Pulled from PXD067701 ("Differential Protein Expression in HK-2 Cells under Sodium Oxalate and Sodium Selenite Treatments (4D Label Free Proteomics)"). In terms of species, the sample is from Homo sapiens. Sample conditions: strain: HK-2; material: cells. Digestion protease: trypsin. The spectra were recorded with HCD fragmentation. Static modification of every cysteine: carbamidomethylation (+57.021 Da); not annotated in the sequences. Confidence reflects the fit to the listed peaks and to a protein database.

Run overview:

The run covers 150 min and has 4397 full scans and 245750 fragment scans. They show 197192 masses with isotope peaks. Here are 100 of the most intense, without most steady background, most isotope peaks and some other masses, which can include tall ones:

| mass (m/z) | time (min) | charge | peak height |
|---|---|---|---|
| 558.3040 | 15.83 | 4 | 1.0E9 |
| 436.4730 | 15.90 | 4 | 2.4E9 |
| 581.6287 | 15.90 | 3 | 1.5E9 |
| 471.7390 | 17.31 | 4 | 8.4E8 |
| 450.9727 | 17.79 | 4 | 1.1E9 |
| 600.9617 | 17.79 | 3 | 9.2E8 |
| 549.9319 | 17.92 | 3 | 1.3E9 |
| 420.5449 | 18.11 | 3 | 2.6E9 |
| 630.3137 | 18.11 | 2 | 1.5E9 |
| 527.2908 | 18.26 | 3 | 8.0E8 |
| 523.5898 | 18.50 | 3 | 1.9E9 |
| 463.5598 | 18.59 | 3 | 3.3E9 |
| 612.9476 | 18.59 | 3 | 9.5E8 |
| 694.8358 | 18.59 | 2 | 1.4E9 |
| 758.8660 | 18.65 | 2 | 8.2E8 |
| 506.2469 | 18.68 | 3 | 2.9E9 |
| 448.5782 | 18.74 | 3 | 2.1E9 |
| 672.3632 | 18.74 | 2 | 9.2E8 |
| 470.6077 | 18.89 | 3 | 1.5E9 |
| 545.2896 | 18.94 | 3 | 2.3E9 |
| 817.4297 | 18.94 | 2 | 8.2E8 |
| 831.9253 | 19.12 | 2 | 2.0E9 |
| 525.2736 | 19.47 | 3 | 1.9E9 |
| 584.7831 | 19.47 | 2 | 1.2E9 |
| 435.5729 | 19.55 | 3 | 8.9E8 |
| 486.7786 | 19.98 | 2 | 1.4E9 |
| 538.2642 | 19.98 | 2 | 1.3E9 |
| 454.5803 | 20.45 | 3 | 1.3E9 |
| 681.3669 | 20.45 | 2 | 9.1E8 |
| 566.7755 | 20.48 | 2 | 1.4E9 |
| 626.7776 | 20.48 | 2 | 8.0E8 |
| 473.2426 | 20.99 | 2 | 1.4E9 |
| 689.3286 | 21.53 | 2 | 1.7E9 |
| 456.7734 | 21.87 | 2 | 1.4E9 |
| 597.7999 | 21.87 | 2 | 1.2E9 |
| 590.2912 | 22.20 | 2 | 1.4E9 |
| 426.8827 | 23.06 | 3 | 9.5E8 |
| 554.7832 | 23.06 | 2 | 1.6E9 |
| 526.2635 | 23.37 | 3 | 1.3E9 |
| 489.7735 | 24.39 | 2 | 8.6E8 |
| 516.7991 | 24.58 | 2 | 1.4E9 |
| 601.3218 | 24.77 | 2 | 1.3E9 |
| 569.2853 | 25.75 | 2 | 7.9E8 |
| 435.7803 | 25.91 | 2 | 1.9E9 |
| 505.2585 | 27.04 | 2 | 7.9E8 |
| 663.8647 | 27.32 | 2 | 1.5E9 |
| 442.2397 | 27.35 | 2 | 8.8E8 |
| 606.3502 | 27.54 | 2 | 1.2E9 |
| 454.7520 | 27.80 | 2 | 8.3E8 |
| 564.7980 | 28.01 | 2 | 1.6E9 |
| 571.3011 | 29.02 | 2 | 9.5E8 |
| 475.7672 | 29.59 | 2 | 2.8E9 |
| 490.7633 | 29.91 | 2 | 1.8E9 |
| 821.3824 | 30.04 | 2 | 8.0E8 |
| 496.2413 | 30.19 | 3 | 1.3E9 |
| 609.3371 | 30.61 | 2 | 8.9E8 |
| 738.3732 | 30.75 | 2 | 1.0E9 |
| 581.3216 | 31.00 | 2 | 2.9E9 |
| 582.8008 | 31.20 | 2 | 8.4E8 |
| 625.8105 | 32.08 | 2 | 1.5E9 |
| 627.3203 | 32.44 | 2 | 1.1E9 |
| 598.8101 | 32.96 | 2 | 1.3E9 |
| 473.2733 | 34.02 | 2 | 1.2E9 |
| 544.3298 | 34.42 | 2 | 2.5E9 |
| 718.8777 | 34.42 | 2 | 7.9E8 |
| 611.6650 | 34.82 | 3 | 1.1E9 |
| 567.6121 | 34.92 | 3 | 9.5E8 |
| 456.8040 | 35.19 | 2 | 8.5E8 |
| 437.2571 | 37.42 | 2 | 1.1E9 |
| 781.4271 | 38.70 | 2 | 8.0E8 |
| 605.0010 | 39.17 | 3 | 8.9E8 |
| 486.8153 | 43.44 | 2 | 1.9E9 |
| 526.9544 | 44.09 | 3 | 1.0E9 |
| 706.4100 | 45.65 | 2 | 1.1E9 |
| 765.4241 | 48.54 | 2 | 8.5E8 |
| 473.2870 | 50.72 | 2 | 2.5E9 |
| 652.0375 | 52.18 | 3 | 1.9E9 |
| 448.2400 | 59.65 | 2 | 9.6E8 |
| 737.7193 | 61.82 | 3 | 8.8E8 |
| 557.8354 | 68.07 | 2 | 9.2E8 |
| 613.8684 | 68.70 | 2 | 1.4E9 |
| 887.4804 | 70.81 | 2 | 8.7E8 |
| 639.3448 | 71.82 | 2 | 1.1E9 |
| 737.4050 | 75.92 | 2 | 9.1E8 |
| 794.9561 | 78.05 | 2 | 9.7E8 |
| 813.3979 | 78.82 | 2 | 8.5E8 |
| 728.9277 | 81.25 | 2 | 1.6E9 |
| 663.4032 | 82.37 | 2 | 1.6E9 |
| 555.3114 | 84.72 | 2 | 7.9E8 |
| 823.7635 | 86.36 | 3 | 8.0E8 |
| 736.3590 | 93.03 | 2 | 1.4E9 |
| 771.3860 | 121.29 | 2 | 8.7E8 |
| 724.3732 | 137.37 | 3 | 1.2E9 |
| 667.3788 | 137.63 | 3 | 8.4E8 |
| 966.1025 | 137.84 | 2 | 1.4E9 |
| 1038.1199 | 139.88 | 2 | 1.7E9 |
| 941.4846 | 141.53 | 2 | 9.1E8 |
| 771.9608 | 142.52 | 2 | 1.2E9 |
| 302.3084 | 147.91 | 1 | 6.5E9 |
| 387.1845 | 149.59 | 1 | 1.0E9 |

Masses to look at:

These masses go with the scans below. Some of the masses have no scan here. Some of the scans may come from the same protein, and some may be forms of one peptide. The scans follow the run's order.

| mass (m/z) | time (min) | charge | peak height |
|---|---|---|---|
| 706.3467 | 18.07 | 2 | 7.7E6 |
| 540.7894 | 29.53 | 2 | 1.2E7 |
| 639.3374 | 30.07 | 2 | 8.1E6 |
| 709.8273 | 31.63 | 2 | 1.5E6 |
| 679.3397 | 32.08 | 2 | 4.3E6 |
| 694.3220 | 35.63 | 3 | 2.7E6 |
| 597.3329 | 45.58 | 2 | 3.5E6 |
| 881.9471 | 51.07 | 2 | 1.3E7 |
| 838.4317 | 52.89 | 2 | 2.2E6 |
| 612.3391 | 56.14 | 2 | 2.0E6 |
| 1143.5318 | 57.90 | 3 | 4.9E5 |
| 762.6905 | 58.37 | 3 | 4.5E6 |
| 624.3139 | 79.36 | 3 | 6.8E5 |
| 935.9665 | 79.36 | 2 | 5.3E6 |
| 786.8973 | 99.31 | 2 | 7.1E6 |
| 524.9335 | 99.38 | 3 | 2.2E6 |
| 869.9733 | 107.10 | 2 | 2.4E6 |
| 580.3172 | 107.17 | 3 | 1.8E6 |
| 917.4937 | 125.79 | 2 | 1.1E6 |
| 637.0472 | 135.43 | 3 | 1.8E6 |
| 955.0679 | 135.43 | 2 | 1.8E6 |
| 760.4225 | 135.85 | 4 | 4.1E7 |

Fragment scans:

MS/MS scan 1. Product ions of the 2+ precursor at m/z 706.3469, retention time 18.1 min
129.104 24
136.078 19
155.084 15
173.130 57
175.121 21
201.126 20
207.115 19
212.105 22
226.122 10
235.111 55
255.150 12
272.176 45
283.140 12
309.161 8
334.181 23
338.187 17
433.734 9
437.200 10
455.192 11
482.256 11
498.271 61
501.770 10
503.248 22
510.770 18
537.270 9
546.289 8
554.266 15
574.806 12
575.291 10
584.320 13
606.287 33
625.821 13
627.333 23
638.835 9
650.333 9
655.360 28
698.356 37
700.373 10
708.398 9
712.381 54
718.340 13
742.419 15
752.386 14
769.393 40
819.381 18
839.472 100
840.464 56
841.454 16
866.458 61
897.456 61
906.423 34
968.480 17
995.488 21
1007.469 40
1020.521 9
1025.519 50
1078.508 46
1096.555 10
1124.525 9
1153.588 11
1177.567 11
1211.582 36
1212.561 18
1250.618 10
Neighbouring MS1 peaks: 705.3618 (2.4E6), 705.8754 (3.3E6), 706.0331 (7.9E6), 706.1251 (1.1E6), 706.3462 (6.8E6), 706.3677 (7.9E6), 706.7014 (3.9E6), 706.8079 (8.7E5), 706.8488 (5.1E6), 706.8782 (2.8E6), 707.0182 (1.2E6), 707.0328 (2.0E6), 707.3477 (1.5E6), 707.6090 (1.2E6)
Fragment annotation: b(2) (235.111), y(10) (1078.508), y(9) (1007.469), y(8) (906.423), b(3) (334.181), y(4) (503.248), y(1) (175.121), a(2) (207.115), imm. Y (136.078), y(7) (819.381), y(6) (718.340), y(11) (1177.567), b(6)-H2O (575.291)
Peptide candidates:
- YAVATSTNTPCAR | almost certain

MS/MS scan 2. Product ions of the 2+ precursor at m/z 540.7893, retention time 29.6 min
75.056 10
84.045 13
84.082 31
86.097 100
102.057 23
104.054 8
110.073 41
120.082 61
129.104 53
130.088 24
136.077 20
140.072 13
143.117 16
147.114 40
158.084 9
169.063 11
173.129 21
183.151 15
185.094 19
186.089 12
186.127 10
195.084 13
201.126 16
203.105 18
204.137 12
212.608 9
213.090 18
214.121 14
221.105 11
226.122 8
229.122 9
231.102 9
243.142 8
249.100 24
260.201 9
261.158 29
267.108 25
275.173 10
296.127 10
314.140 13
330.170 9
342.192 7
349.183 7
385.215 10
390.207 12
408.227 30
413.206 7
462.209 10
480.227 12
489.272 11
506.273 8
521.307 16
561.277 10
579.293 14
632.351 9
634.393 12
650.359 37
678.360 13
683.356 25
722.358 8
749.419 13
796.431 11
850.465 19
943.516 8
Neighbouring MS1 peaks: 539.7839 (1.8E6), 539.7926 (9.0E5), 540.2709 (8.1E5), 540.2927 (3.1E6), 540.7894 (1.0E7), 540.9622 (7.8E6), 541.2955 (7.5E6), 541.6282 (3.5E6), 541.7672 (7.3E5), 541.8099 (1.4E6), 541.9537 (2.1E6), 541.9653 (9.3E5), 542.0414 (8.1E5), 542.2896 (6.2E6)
Fragment annotation: imm. L/I (86.097), imm. F (120.082), y(1)-H2O (129.104), y(1) (147.114), y(5) (650.359), imm. K-NH3 (84.082), y(3) (408.227), y(2) (261.158), y(1)-NH3 (130.088), a(1) (102.057), internal TV-CO (173.129), y(7) (850.465), a(2) (203.105), b(2)-H2O (213.090), y(4) (521.307), internal TV (201.126), b(3)-H2O (314.140), y(6) (749.419), imm. E-H2O (84.045), internal EIF (390.207), internal VEIF (489.272), internal VE (229.122), y(5)-H2O (632.351), b(2) (231.102), internal TVE (330.170), b(4)-H2O (413.206)
Peptide candidates:
- ETTVEIFNK | almost certain

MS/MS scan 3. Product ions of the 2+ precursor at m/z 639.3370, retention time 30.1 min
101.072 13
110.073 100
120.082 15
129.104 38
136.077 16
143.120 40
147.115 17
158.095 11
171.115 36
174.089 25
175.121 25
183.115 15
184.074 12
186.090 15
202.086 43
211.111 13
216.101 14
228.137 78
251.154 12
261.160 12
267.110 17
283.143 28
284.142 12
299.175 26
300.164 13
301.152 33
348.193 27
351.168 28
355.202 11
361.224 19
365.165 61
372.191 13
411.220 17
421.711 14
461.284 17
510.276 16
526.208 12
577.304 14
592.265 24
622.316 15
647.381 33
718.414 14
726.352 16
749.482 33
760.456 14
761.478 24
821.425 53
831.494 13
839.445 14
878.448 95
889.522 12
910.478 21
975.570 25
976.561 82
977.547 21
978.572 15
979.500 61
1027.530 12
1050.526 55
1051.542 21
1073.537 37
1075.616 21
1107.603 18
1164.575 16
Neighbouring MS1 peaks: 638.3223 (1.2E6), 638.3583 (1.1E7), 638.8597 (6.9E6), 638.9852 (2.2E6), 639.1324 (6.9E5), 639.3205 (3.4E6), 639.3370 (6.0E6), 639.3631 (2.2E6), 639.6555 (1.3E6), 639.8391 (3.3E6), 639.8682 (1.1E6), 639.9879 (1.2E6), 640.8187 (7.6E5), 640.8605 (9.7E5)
Fragment annotation: y(8) (878.448), b(2) (228.137), y(9) (979.500), y(10) (1050.526), y(7) (821.425), b(3) (299.175), y(1) (175.121), y(3) (361.224), y(7)^2+ (411.220), y(11) (1164.575), imm. F (120.082), y(5) (577.304), b(2)-NH3 (211.111), y(1)-NH3 (158.095)
Peptide candidates:
- INATGPFTDSVR | almost certain

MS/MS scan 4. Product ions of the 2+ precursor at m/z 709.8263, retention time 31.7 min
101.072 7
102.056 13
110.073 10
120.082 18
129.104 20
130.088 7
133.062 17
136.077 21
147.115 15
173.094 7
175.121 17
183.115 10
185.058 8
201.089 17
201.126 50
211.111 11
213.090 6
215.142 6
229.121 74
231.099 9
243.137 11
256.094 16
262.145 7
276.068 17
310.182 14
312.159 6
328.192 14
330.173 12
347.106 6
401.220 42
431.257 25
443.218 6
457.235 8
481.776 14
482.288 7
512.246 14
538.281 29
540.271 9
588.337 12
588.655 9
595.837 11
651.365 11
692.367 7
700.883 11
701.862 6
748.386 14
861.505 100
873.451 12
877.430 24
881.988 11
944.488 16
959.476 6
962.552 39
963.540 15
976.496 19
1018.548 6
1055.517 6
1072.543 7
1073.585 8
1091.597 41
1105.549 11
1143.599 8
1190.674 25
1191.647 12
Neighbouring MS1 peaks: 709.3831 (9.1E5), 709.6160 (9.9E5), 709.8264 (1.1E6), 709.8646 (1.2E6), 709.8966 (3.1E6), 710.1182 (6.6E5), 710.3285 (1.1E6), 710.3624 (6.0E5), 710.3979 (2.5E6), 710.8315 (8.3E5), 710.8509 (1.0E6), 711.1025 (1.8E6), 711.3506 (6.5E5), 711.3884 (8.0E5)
Fragment annotation: imm. Y (136.077), y(1)-H2O (129.104), imm. F (120.082), b(2) (276.068), y(8) (944.488), y(1) (147.115), y(4) (512.246), y(7) (873.451), imm. Q (101.072), y(9) (1072.543), y(1)-NH3 (130.088), y(2) (262.145), y(9)-NH3 (1055.517), b(3) (347.106)
Peptide candidates:
- DCAQATFISYDK | highly likely

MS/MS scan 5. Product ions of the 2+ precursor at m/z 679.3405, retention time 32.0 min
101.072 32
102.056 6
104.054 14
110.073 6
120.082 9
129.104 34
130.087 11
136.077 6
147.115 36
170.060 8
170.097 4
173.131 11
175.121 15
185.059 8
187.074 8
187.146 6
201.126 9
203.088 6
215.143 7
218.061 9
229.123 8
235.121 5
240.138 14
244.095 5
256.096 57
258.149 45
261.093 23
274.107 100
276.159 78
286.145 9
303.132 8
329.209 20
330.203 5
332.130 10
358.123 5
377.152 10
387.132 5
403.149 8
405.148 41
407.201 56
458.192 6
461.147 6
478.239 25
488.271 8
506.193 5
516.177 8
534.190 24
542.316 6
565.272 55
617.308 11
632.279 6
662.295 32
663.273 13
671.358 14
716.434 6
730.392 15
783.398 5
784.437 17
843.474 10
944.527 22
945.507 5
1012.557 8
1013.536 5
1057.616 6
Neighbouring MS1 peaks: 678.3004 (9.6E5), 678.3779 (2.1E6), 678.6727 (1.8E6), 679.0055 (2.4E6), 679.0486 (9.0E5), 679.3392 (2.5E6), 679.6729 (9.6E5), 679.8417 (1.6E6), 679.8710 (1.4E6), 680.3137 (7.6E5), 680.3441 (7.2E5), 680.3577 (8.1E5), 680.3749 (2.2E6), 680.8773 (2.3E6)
Fragment annotation: imm. Q (101.072), y(7) (784.437), y(1) (175.121), y(6) (671.358), b(2) (218.061), y(9) (1012.557), y(5) (542.316), imm. E (102.056), b(4) (461.147)
Peptide candidates:
- GCQDILENVPGR | more likely than not

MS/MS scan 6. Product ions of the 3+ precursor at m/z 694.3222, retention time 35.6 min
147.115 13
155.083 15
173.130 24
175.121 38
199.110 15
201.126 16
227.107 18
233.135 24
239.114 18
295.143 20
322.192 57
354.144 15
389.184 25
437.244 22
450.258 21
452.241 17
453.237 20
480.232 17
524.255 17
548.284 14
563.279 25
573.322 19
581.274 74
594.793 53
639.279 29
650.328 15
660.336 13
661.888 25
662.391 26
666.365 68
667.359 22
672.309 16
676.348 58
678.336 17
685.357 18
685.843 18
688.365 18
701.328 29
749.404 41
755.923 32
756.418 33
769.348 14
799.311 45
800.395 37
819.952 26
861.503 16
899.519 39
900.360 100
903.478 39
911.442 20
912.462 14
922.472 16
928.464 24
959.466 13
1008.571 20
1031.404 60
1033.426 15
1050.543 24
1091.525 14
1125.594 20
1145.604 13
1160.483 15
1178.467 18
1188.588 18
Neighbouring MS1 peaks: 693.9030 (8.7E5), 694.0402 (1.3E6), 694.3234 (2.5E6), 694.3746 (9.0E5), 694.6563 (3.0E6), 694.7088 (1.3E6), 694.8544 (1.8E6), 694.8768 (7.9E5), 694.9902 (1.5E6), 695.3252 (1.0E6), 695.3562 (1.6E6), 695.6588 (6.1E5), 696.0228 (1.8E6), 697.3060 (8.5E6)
Fragment annotation: y(7) (900.360), y(8) (1031.404), y(2) (322.192), y(6) (799.311), b(7) (749.404), b(9) (903.478), y(1) (175.121), y(5) (639.279), b(10) (1050.543), y(9) (1178.467), b(9)^2+ (452.241)
Peptide candidates:
- IVHSPTNPGFMTCSDDFR | almost certain

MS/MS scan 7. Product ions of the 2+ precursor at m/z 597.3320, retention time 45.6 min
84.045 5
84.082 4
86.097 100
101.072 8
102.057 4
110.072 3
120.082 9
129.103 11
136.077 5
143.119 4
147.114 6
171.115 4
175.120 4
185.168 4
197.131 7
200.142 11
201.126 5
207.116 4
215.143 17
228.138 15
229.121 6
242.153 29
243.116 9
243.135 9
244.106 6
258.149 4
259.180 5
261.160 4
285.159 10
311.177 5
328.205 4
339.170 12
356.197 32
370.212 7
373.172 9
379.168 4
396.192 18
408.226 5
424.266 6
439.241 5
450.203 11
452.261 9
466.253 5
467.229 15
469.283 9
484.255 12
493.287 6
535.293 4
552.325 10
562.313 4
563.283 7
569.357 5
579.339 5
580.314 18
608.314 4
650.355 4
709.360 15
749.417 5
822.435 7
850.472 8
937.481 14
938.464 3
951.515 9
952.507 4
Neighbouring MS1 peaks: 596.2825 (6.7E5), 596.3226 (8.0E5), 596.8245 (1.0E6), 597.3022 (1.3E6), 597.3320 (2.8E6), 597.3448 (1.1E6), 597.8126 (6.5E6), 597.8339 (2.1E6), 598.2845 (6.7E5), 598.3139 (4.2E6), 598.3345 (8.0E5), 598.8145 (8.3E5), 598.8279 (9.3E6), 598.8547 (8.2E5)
Relative to scan 2, the neutral mass is about 113.09 Da heavier. Shared peaks include scan 2's y(1), y(2), y(3), y(5), y(6) and y(7).
Fragment annotation: imm. L/I (86.097), a(2) (215.143), y(1)-H2O (129.103), y(8) (951.515), imm. F (120.082), b(2) (243.135), y(7) (850.472), y(1) (147.114), y(3) (408.226), imm. E-H2O (84.045), y(6) (749.417), y(5) (650.355), imm. K-NH3 (84.082), y(2) (261.160), imm. E (102.057)
Peptide candidates:
- LETTVEIFNK | highly likely

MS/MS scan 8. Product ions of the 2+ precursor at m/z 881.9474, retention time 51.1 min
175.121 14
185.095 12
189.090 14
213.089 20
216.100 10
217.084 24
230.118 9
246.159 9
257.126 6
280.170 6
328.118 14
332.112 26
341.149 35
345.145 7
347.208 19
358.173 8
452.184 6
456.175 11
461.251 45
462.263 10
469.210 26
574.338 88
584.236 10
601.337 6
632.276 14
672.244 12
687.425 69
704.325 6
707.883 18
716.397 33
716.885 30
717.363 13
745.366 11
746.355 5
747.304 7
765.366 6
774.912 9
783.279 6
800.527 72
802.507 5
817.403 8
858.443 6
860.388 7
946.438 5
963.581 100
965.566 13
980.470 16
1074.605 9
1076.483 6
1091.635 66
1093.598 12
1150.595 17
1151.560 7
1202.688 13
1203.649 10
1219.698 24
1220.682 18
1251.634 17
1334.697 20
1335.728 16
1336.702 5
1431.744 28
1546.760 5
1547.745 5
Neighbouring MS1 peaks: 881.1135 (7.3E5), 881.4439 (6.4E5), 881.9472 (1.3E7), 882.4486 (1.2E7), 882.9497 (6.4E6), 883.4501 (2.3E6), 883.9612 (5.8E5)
Fragment annotation: y(8) (963.581), y(5) (574.338), y(6) (687.425), y(9) (1091.635), y(4) (461.251), internal PDQ (341.149), y(12)^2+ (716.397), y(12) (1431.744), b(3) (332.112), internal PDQQ (469.210), b(2) (217.084), y(10) (1219.698), internal DP (213.089), y(11) (1334.697), y(3) (347.208), y(12)-NH3^2+ (707.883), y(1) (175.121), a(2) (189.090), internal DPD (328.118), internal PDQQY (632.276), y(10)-NH3 (1202.688), b(6) (672.244), internal DP-CO (185.095), internal DPDQ (456.175), internal NT (216.100), y(2) (246.159), y(9)-NH3 (1074.605), b(7)-NH3 (783.279), y(10)-H2O^2+ (601.337), internal QQ (257.126), b(9) (1076.483)
Peptide candidates:
- SEDPDQQYLILNTAR | almost certain

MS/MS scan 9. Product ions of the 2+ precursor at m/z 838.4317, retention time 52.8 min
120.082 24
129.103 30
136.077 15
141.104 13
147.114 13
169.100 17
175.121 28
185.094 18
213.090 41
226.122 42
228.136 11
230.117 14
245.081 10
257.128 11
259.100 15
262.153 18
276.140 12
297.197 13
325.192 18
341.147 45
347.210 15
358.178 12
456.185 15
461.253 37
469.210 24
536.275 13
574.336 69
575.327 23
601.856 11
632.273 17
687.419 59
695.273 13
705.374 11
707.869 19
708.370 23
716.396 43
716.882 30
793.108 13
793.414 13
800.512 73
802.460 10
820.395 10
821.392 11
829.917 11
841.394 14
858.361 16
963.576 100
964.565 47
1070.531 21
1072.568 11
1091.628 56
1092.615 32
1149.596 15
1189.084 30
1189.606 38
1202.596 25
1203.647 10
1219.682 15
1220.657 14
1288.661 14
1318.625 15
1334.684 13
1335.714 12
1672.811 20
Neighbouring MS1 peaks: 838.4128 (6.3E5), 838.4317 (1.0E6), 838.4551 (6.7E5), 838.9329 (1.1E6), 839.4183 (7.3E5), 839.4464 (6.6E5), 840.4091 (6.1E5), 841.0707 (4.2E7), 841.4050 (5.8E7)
Against scan 8, the neutral mass is about 87.03 Da lighter. Recurring here: scan 8's y(3), y(4), y(5), y(6), y(8), y(9), y(10) and y(12)^2+. Shifted by that mass: scan 8's b(3) to 245.081 (b(2) here).
Fragment annotation: y(8) (963.576), y(7) (800.512), y(5) (574.336), y(6) (687.419), y(9) (1091.628), internal PDQ (341.147), y(12)^2+ (716.396), y(4) (461.253), y(1) (175.121), internal PDQQ (469.210), y(12)-NH3^2+ iso1 (708.370), y(12)-NH3^2+ (707.869), internal PDQQY (632.273), imm. Y (136.077), y(3) (347.210), y(10) (1219.682), b(6)-H2O (695.273), parent-NH3^2+ (829.917), b(2) (245.081)
Peptide candidates:
- EDPDQQYLILNTAR | almost certain

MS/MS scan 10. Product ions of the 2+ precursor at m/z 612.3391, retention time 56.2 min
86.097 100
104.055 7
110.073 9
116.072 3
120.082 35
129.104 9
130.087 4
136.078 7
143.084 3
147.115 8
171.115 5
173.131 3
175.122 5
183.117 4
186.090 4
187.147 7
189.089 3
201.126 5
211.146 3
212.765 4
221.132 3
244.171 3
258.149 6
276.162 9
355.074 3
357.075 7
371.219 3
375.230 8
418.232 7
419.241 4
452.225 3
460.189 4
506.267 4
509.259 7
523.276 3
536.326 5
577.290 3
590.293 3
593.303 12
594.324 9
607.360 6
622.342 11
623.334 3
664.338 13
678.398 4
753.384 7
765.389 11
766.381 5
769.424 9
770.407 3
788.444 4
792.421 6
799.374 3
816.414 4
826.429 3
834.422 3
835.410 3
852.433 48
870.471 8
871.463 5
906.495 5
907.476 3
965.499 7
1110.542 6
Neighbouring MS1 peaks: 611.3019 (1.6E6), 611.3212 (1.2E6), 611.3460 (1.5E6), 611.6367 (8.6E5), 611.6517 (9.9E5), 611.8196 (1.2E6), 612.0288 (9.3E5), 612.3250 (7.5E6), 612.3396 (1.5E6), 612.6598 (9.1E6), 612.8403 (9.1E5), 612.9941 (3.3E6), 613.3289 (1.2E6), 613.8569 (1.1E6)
Fragment annotation: imm. L/I (86.097), imm. F (120.082), y(2) (276.162), y(5) (607.360), y(7) (792.421), y(1) (175.122), y(4) (536.326), y(8) (906.495), b(2) (171.115), y(6) (678.398), b(8) (835.410)
Peptide candidates:
- IGFNNAAFITR | highly likely

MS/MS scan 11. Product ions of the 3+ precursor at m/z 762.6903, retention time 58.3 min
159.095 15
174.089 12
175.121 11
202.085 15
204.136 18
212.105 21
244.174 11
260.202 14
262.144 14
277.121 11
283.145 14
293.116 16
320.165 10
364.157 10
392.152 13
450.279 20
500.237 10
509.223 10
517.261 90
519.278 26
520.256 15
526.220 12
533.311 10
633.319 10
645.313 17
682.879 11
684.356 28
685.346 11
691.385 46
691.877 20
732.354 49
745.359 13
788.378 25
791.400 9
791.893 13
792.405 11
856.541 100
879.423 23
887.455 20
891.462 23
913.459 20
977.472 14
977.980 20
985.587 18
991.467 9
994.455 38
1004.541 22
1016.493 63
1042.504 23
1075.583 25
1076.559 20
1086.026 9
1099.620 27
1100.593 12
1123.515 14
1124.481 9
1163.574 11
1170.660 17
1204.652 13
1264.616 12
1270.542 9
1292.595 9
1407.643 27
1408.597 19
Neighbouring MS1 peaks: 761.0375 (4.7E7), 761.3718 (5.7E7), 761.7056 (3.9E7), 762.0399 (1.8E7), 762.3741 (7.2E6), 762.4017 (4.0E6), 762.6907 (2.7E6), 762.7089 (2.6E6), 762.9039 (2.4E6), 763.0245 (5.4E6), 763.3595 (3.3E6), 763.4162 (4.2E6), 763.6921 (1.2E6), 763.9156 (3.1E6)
Fragment annotation: y(4) (517.261), b(10) (1016.493), y(6) (732.354), y(8) (994.455), b(13) (1407.643), b(5) (519.278), b(8) (788.378), y(7) (879.423), b(9) (887.455), y(5) (645.313), internal FED (392.152), a(12) (1264.616), b(11) (1163.574), y(1) (175.121), y(4)-NH3 (500.237), b(12) (1292.595)
Peptide candidates:
- SGFARPGDVEFEDFSQPMNR | highly likely

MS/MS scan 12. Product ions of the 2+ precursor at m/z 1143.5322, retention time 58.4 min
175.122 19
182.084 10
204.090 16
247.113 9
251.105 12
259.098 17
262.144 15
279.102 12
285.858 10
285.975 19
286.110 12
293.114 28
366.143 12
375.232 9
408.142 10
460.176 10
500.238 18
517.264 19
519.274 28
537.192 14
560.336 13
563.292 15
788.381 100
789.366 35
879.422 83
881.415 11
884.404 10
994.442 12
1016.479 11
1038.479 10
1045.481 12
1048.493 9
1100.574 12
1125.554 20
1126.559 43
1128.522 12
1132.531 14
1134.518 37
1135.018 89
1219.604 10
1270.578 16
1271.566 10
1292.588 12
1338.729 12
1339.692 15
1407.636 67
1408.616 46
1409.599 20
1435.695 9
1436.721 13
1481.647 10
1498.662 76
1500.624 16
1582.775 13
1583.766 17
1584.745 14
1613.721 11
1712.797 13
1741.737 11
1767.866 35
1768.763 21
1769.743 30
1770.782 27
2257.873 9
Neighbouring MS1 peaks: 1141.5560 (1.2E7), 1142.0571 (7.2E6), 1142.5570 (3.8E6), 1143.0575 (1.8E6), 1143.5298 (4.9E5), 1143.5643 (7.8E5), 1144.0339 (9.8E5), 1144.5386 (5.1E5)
Same neutral mass as scan 11, at another charge and at about the same time. The peaks in common include scan 11's b(8), b(10), b(12), b(13), y(1), y(4), y(7) and y(8).
Fragment annotation: b(8) (788.381), parent-NH3^2+ (1135.018), y(7) (879.422), y(12) (1498.662), b(13) (1407.636), parent-H2O^2+ (1134.518), b(16) (1769.743), b(5) (519.274), y(4) (517.264), y(1) (175.122), y(4)-NH3 (500.238), y(10) (1270.578), b(12) (1292.588), y(8) (994.442), b(10) (1016.479), y(13) (1613.721), y(15)^2+ (884.404), y(12)-NH3 (1481.647)
Peptide candidates:
- SGFARPGDVEFEDFSQPMNR | highly likely

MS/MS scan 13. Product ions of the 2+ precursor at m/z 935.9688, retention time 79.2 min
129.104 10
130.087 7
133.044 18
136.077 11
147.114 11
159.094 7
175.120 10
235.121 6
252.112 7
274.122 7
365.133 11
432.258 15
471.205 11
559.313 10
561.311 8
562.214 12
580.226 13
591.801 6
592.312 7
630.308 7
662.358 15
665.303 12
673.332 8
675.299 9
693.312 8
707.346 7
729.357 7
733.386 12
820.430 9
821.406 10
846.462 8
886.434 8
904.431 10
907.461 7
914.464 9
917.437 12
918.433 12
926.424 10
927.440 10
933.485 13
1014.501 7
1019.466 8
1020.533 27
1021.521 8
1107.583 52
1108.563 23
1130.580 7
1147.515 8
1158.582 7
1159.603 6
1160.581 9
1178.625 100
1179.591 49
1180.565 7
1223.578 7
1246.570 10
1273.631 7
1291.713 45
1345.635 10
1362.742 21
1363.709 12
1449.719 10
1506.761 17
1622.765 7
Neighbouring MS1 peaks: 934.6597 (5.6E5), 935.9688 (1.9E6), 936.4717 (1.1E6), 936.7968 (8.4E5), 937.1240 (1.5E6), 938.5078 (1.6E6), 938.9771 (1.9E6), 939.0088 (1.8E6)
Fragment annotation: y(11) (1178.625), y(10) (1107.583), y(12) (1291.713), y(9) (1020.533), y(13) (1362.742), imm. C(cam) (133.044), y(3) (432.258), y(5) (662.358), b(6) (580.226), b(6)-H2O (562.214), y(6) (733.386), b(3) (365.133), y(1) (147.114), y(1)-H2O (129.104), parent-NH3^2+ (927.440), b(7)-H2O (675.299), b(7) (693.312), y(4) (561.311), imm. W (159.094), y(1)-NH3 (130.087)
Peptide candidates:
- FGCGSAIASSSLATEWVK | almost certain

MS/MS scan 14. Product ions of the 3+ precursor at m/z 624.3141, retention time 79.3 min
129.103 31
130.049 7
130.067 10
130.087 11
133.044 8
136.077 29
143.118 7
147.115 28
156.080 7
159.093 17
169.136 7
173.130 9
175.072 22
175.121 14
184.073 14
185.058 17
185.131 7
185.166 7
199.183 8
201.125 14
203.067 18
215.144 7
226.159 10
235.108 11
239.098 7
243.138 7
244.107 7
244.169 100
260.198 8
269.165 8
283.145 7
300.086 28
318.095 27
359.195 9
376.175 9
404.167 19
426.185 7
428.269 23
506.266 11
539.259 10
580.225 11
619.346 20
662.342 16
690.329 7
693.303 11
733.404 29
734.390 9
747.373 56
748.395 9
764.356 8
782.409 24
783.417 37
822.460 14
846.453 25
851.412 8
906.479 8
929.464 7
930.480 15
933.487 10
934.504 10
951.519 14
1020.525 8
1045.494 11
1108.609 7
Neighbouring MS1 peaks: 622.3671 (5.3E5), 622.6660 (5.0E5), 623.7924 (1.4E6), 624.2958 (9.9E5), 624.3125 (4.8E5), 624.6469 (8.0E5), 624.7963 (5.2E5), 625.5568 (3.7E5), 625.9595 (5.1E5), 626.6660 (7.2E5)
Same neutral mass as scan 13, at another charge and at about the same time. Recurring here: that scan's b(6), b(7), y(1) and y(9).
Fragment annotation: y(1) (147.115), imm. W (159.093), y(5) (662.342), b(6) (580.225), y(1)-NH3 (130.087), b(7) (693.303), y(8) (933.487), imm. C(cam) (133.044), y(9) (1020.525)
Peptide candidates:
- FGCGSAIASSSLATEWVK | highly likely

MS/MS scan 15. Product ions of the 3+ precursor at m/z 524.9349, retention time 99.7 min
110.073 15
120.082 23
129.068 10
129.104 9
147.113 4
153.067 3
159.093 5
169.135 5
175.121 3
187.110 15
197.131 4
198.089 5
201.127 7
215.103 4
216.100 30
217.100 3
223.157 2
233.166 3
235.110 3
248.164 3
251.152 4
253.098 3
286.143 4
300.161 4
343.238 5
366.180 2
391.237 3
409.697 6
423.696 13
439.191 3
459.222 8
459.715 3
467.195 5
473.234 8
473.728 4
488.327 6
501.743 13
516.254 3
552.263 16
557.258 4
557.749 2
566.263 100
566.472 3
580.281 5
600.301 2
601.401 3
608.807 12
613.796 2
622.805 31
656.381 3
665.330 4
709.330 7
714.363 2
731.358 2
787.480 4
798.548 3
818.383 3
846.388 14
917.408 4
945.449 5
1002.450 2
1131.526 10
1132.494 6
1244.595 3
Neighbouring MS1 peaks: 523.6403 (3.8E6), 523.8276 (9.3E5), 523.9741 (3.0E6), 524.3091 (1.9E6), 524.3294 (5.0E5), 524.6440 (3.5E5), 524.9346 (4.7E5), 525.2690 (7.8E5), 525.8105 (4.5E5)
Fragment annotation: y(9)^2+ (566.263), y(10)^2+ (622.805), internal SQ (216.100), y(6) (846.388), y(8)^2+ (501.743), y(6)^2+ (423.696), y(9) (1131.526), y(1)-H2O (129.104), y(7)^2+ (473.234), b(2) (201.127), internal SQ-H2O (198.089), y(7) (945.449), internal LEG (300.161), internal EGV (286.143), y(1) (147.113), y(9)-H2O^2+ (557.258), y(10) (1244.595), y(10)-H2O^2+ (613.796), y(9)-NH3^2+ (557.749), y(8) (1002.450)
Peptide candidates:
- LSQLEGVNVERYK with a calcium ion in place of two protons (+37.947 Da) (unlocalised) | highly likely

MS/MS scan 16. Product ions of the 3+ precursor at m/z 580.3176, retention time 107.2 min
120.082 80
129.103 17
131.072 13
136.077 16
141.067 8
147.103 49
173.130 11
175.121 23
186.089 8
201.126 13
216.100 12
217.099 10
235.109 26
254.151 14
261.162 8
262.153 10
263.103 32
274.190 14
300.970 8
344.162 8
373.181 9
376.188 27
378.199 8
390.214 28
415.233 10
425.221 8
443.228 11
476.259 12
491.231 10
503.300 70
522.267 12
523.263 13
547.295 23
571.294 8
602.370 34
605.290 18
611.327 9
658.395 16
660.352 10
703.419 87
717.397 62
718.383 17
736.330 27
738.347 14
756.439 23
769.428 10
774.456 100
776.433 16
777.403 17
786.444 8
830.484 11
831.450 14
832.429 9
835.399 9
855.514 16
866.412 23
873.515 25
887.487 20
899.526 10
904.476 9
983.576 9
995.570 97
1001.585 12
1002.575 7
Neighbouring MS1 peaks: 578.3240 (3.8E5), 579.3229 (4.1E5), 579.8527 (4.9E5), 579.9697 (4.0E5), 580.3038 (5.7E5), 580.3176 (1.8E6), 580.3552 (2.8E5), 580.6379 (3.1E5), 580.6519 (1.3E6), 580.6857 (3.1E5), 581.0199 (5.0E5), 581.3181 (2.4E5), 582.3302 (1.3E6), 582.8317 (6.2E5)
Fragment annotation: y(7) (774.456), y(6) (703.419), imm. F (120.082), y(4) (503.300), y(5) (602.370), b(2) (263.103), y(3) (390.214), b(3) (376.188), a(2) (235.109), y(8) (873.515), y(1) (175.121), b(7) (866.412), y(7)-H2O (756.439), y(8)-H2O (855.514), b(6) (738.347), b(4) (523.263), internal TV (201.126), internal SQ (216.100), y(9) (1001.585), internal IFSQ (476.259), internal TV-CO (173.130), internal SQQV (443.228), y(2) (262.153), internal FSQQ (491.231), y(9)-H2O (983.576), y(3)-NH3 (373.181), internal IF (261.162), internal SQQ (344.162)
Peptide candidates:
- FDIFSQQVATVIQSR | almost certain

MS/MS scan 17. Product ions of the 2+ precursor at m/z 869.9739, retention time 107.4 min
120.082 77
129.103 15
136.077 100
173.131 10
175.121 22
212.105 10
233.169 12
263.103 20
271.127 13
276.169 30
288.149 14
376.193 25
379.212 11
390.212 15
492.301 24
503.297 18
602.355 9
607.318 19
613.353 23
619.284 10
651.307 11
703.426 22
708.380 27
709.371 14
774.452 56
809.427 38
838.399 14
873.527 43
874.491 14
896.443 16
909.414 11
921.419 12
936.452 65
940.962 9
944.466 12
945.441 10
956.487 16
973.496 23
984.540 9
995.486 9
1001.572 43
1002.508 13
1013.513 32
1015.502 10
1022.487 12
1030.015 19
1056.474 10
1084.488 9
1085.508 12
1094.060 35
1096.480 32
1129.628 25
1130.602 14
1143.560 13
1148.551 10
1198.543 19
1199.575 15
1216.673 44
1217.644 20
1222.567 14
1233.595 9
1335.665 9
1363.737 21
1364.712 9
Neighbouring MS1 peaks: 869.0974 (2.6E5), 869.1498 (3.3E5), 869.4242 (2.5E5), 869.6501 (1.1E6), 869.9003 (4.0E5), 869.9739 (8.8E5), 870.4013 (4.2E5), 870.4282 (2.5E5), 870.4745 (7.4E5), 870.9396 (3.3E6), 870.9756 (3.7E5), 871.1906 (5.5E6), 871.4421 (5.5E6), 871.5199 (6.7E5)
Same neutral mass as scan 16, at another charge and at about the same time. The peaks in common include that scan's b(3), y(1), y(3), y(4), y(6), y(7), y(8) and y(9).
Fragment annotation: imm. F (120.082), y(7) (774.452), y(11) (1216.673), y(9) (1001.572), y(8) (873.527), y(10) (1129.628), b(3) (376.193), y(1) (175.121), y(6) (703.426), y(12) (1363.737), b(2) (263.103), y(4) (503.297), y(3) (390.212), y(7)-NH3^2+ (379.212), y(9)-NH3 (984.540), y(5) (602.355)
Peptide candidates:
- FDIFSQQVATVIQSR | almost certain

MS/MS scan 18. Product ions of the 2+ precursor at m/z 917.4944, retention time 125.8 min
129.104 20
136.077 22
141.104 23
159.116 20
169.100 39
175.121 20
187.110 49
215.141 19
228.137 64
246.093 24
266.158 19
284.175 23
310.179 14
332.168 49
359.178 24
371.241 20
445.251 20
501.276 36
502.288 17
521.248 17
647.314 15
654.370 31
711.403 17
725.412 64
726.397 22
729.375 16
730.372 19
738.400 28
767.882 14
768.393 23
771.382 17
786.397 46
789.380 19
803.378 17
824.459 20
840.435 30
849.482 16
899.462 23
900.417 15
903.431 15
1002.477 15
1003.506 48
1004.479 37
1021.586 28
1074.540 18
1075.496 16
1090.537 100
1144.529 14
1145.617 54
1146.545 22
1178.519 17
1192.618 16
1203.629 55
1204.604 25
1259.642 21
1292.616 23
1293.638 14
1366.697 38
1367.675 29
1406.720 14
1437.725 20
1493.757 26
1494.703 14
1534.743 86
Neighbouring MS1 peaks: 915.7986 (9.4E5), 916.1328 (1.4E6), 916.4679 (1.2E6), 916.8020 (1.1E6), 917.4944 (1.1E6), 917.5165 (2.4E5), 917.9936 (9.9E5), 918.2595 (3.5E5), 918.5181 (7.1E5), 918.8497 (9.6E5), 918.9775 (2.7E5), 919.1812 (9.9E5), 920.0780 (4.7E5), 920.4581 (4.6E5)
Fragment annotation: y(9) (1090.537), y(13) (1534.743), y(6) (725.412), y(10) (1203.629), b(2) (187.110), y(8) (1003.506), b(2)-H2O (169.100), y(11) (1366.697), y(5) (654.370), y(7) (840.435), imm. Y (136.077), b(12)-H2O (1259.642), y(12) (1437.725), y(3) (371.241), y(1) (175.121), a(2) (159.116), y(13)^2+ (767.882)
Peptide candidates:
- SVLPAYLSYDAPWPVR | almost certain

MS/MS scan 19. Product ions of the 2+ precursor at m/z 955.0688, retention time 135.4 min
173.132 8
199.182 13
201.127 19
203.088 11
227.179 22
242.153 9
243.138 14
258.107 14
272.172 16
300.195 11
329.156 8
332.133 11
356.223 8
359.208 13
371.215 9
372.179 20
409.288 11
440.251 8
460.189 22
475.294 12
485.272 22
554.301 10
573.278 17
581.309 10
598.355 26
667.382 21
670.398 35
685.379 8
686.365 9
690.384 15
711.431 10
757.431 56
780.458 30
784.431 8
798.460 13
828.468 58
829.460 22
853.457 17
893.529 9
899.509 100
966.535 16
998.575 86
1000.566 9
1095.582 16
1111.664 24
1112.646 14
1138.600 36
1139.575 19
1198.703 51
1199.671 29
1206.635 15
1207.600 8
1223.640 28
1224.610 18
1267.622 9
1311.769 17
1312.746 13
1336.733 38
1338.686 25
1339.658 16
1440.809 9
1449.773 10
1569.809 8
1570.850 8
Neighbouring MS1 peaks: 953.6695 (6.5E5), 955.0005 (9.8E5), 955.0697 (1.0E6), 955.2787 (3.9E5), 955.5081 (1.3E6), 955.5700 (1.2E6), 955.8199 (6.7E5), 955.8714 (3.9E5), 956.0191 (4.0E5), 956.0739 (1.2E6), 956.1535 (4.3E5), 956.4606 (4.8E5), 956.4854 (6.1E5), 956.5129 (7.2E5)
Fragment annotation: y(9) (899.509), y(10) (998.575), y(8) (828.468), y(7) (757.431), y(12) (1198.703), y(6) (670.398), b(7)-H2O (780.458), b(5) (598.355), y(11) (1111.664), b(2) (227.179), internal IEE (372.179), internal LS (201.127), y(13) (1311.769), y(2) (272.172), internal IE (243.138), b(7) (798.460), a(2) (199.182), y(3) (359.208), internal SLV (300.195), b(6) (711.431), internal VAA (242.153), y(14) (1440.809), internal LS-CO (173.132), internal IIE (356.223)
Peptide candidates:
- IIIEELSLVAASPTLSPR | almost certain

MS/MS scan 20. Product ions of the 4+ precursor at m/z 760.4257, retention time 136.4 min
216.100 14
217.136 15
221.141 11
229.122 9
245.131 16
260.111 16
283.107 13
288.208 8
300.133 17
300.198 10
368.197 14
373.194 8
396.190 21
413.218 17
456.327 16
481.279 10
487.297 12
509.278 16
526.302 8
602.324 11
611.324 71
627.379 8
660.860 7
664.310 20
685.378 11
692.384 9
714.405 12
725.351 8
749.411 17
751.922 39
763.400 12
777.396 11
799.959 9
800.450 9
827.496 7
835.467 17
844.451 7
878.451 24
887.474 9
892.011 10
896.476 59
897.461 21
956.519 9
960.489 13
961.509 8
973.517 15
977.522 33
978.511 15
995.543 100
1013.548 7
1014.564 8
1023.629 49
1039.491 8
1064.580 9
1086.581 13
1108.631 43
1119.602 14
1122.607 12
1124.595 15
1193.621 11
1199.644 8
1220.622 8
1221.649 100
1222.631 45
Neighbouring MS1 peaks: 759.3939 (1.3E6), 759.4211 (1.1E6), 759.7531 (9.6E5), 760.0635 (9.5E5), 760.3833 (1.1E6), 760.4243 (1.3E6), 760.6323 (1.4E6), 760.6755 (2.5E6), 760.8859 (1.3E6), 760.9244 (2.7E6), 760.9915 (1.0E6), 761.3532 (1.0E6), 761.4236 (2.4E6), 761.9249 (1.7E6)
Fragment annotation: b(9)-H2O (995.543), y(9) (1023.629), y(15)^2+ (835.467), b(2) (260.111), y(20)-NH3^2+ (1119.602), y(6) (714.405), b(6) (685.378), y(16)^2+ (892.011), y(17)^2+ (956.519), y(14)^2+ (799.959), b(3) (373.194), y(2) (288.208), y(5) (627.379), b(9) (1013.548), y(7) (827.496)
Peptide candidates:
- MQILQAVQTNELAFDNAKPVISPLELR | almost certain

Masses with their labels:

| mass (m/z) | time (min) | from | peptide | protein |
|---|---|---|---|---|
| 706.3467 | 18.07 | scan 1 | YAVATSTNTPCAR | CPSF1 |
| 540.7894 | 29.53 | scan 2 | ETTVEIFNK | VPS35 |
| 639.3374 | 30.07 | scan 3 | INATGPFTDSVR | GPD2 |
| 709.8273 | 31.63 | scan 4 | DCAQATFISYDK | CPSF1 |
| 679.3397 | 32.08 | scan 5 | GCQDILENVPGR (uncertain) | PKN2, if the peptide is right |
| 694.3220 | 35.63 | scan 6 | IVHSPTNPGFMTCSDDFR | CSTF1 |
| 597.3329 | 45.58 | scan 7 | LETTVEIFNK | VPS35 |
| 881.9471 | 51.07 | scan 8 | SEDPDQQYLILNTAR | VPS35 |
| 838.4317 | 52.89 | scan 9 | EDPDQQYLILNTAR | VPS35 |
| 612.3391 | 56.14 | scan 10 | IGFNNAAFITR | ALG11 |
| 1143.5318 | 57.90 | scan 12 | SGFARPGDVEFEDFSQPMNR | TRIP10 |
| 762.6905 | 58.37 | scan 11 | SGFARPGDVEFEDFSQPMNR | TRIP10 |
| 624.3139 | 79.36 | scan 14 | FGCGSAIASSSLATEWVK | ISCU |
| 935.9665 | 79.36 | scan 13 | FGCGSAIASSSLATEWVK | ISCU |
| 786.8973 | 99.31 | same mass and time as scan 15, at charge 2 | LSQLEGVNVERYK, carrying a calcium ion in place of two protons (+37.947 Da) at an undetermined site | VPS35 |
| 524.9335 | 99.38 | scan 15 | LSQLEGVNVERYK and a calcium ion in place of two protons (+37.947 Da), position not fixed by the fragments | VPS35 |
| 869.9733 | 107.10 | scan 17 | FDIFSQQVATVIQSR | VPS35 |
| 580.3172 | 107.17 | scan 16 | FDIFSQQVATVIQSR | VPS35 |
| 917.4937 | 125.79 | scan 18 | SVLPAYLSYDAPWPVR | CPSF1 |
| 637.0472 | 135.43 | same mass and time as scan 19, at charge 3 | IIIEELSLVAASPTLSPR | PKN2 |
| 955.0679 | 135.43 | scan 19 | IIIEELSLVAASPTLSPR | PKN2 |
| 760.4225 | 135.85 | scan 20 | MQILQAVQTNELAFDNAKPVISPLELR | PKN2 |

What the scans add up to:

- Scans 1, 4 and 18: 3 peptides of Cleavage and polyadenylation specificity factor subunit 1 (CPSF1, Q10570). These scans cover residues 323-334, 999-1014 and 1034-1046 of its 1443 residues.
- Scans 2, 7, 8, 9, 15, 16 and 17: 6 peptides of Vacuolar protein sorting-associated protein 35 (VPS35, Q96QK1). These scans cover residues 227-239, 325-339, 373-382 and 500-514 of its 796 residues.
- Scans 19 and 20: 2 peptides of Serine/threonine-protein kinase N2 (PKN2, Q16513). These scans cover residues 192-218 and 291-308 of its 984 residues. Scan 5 may belong here too.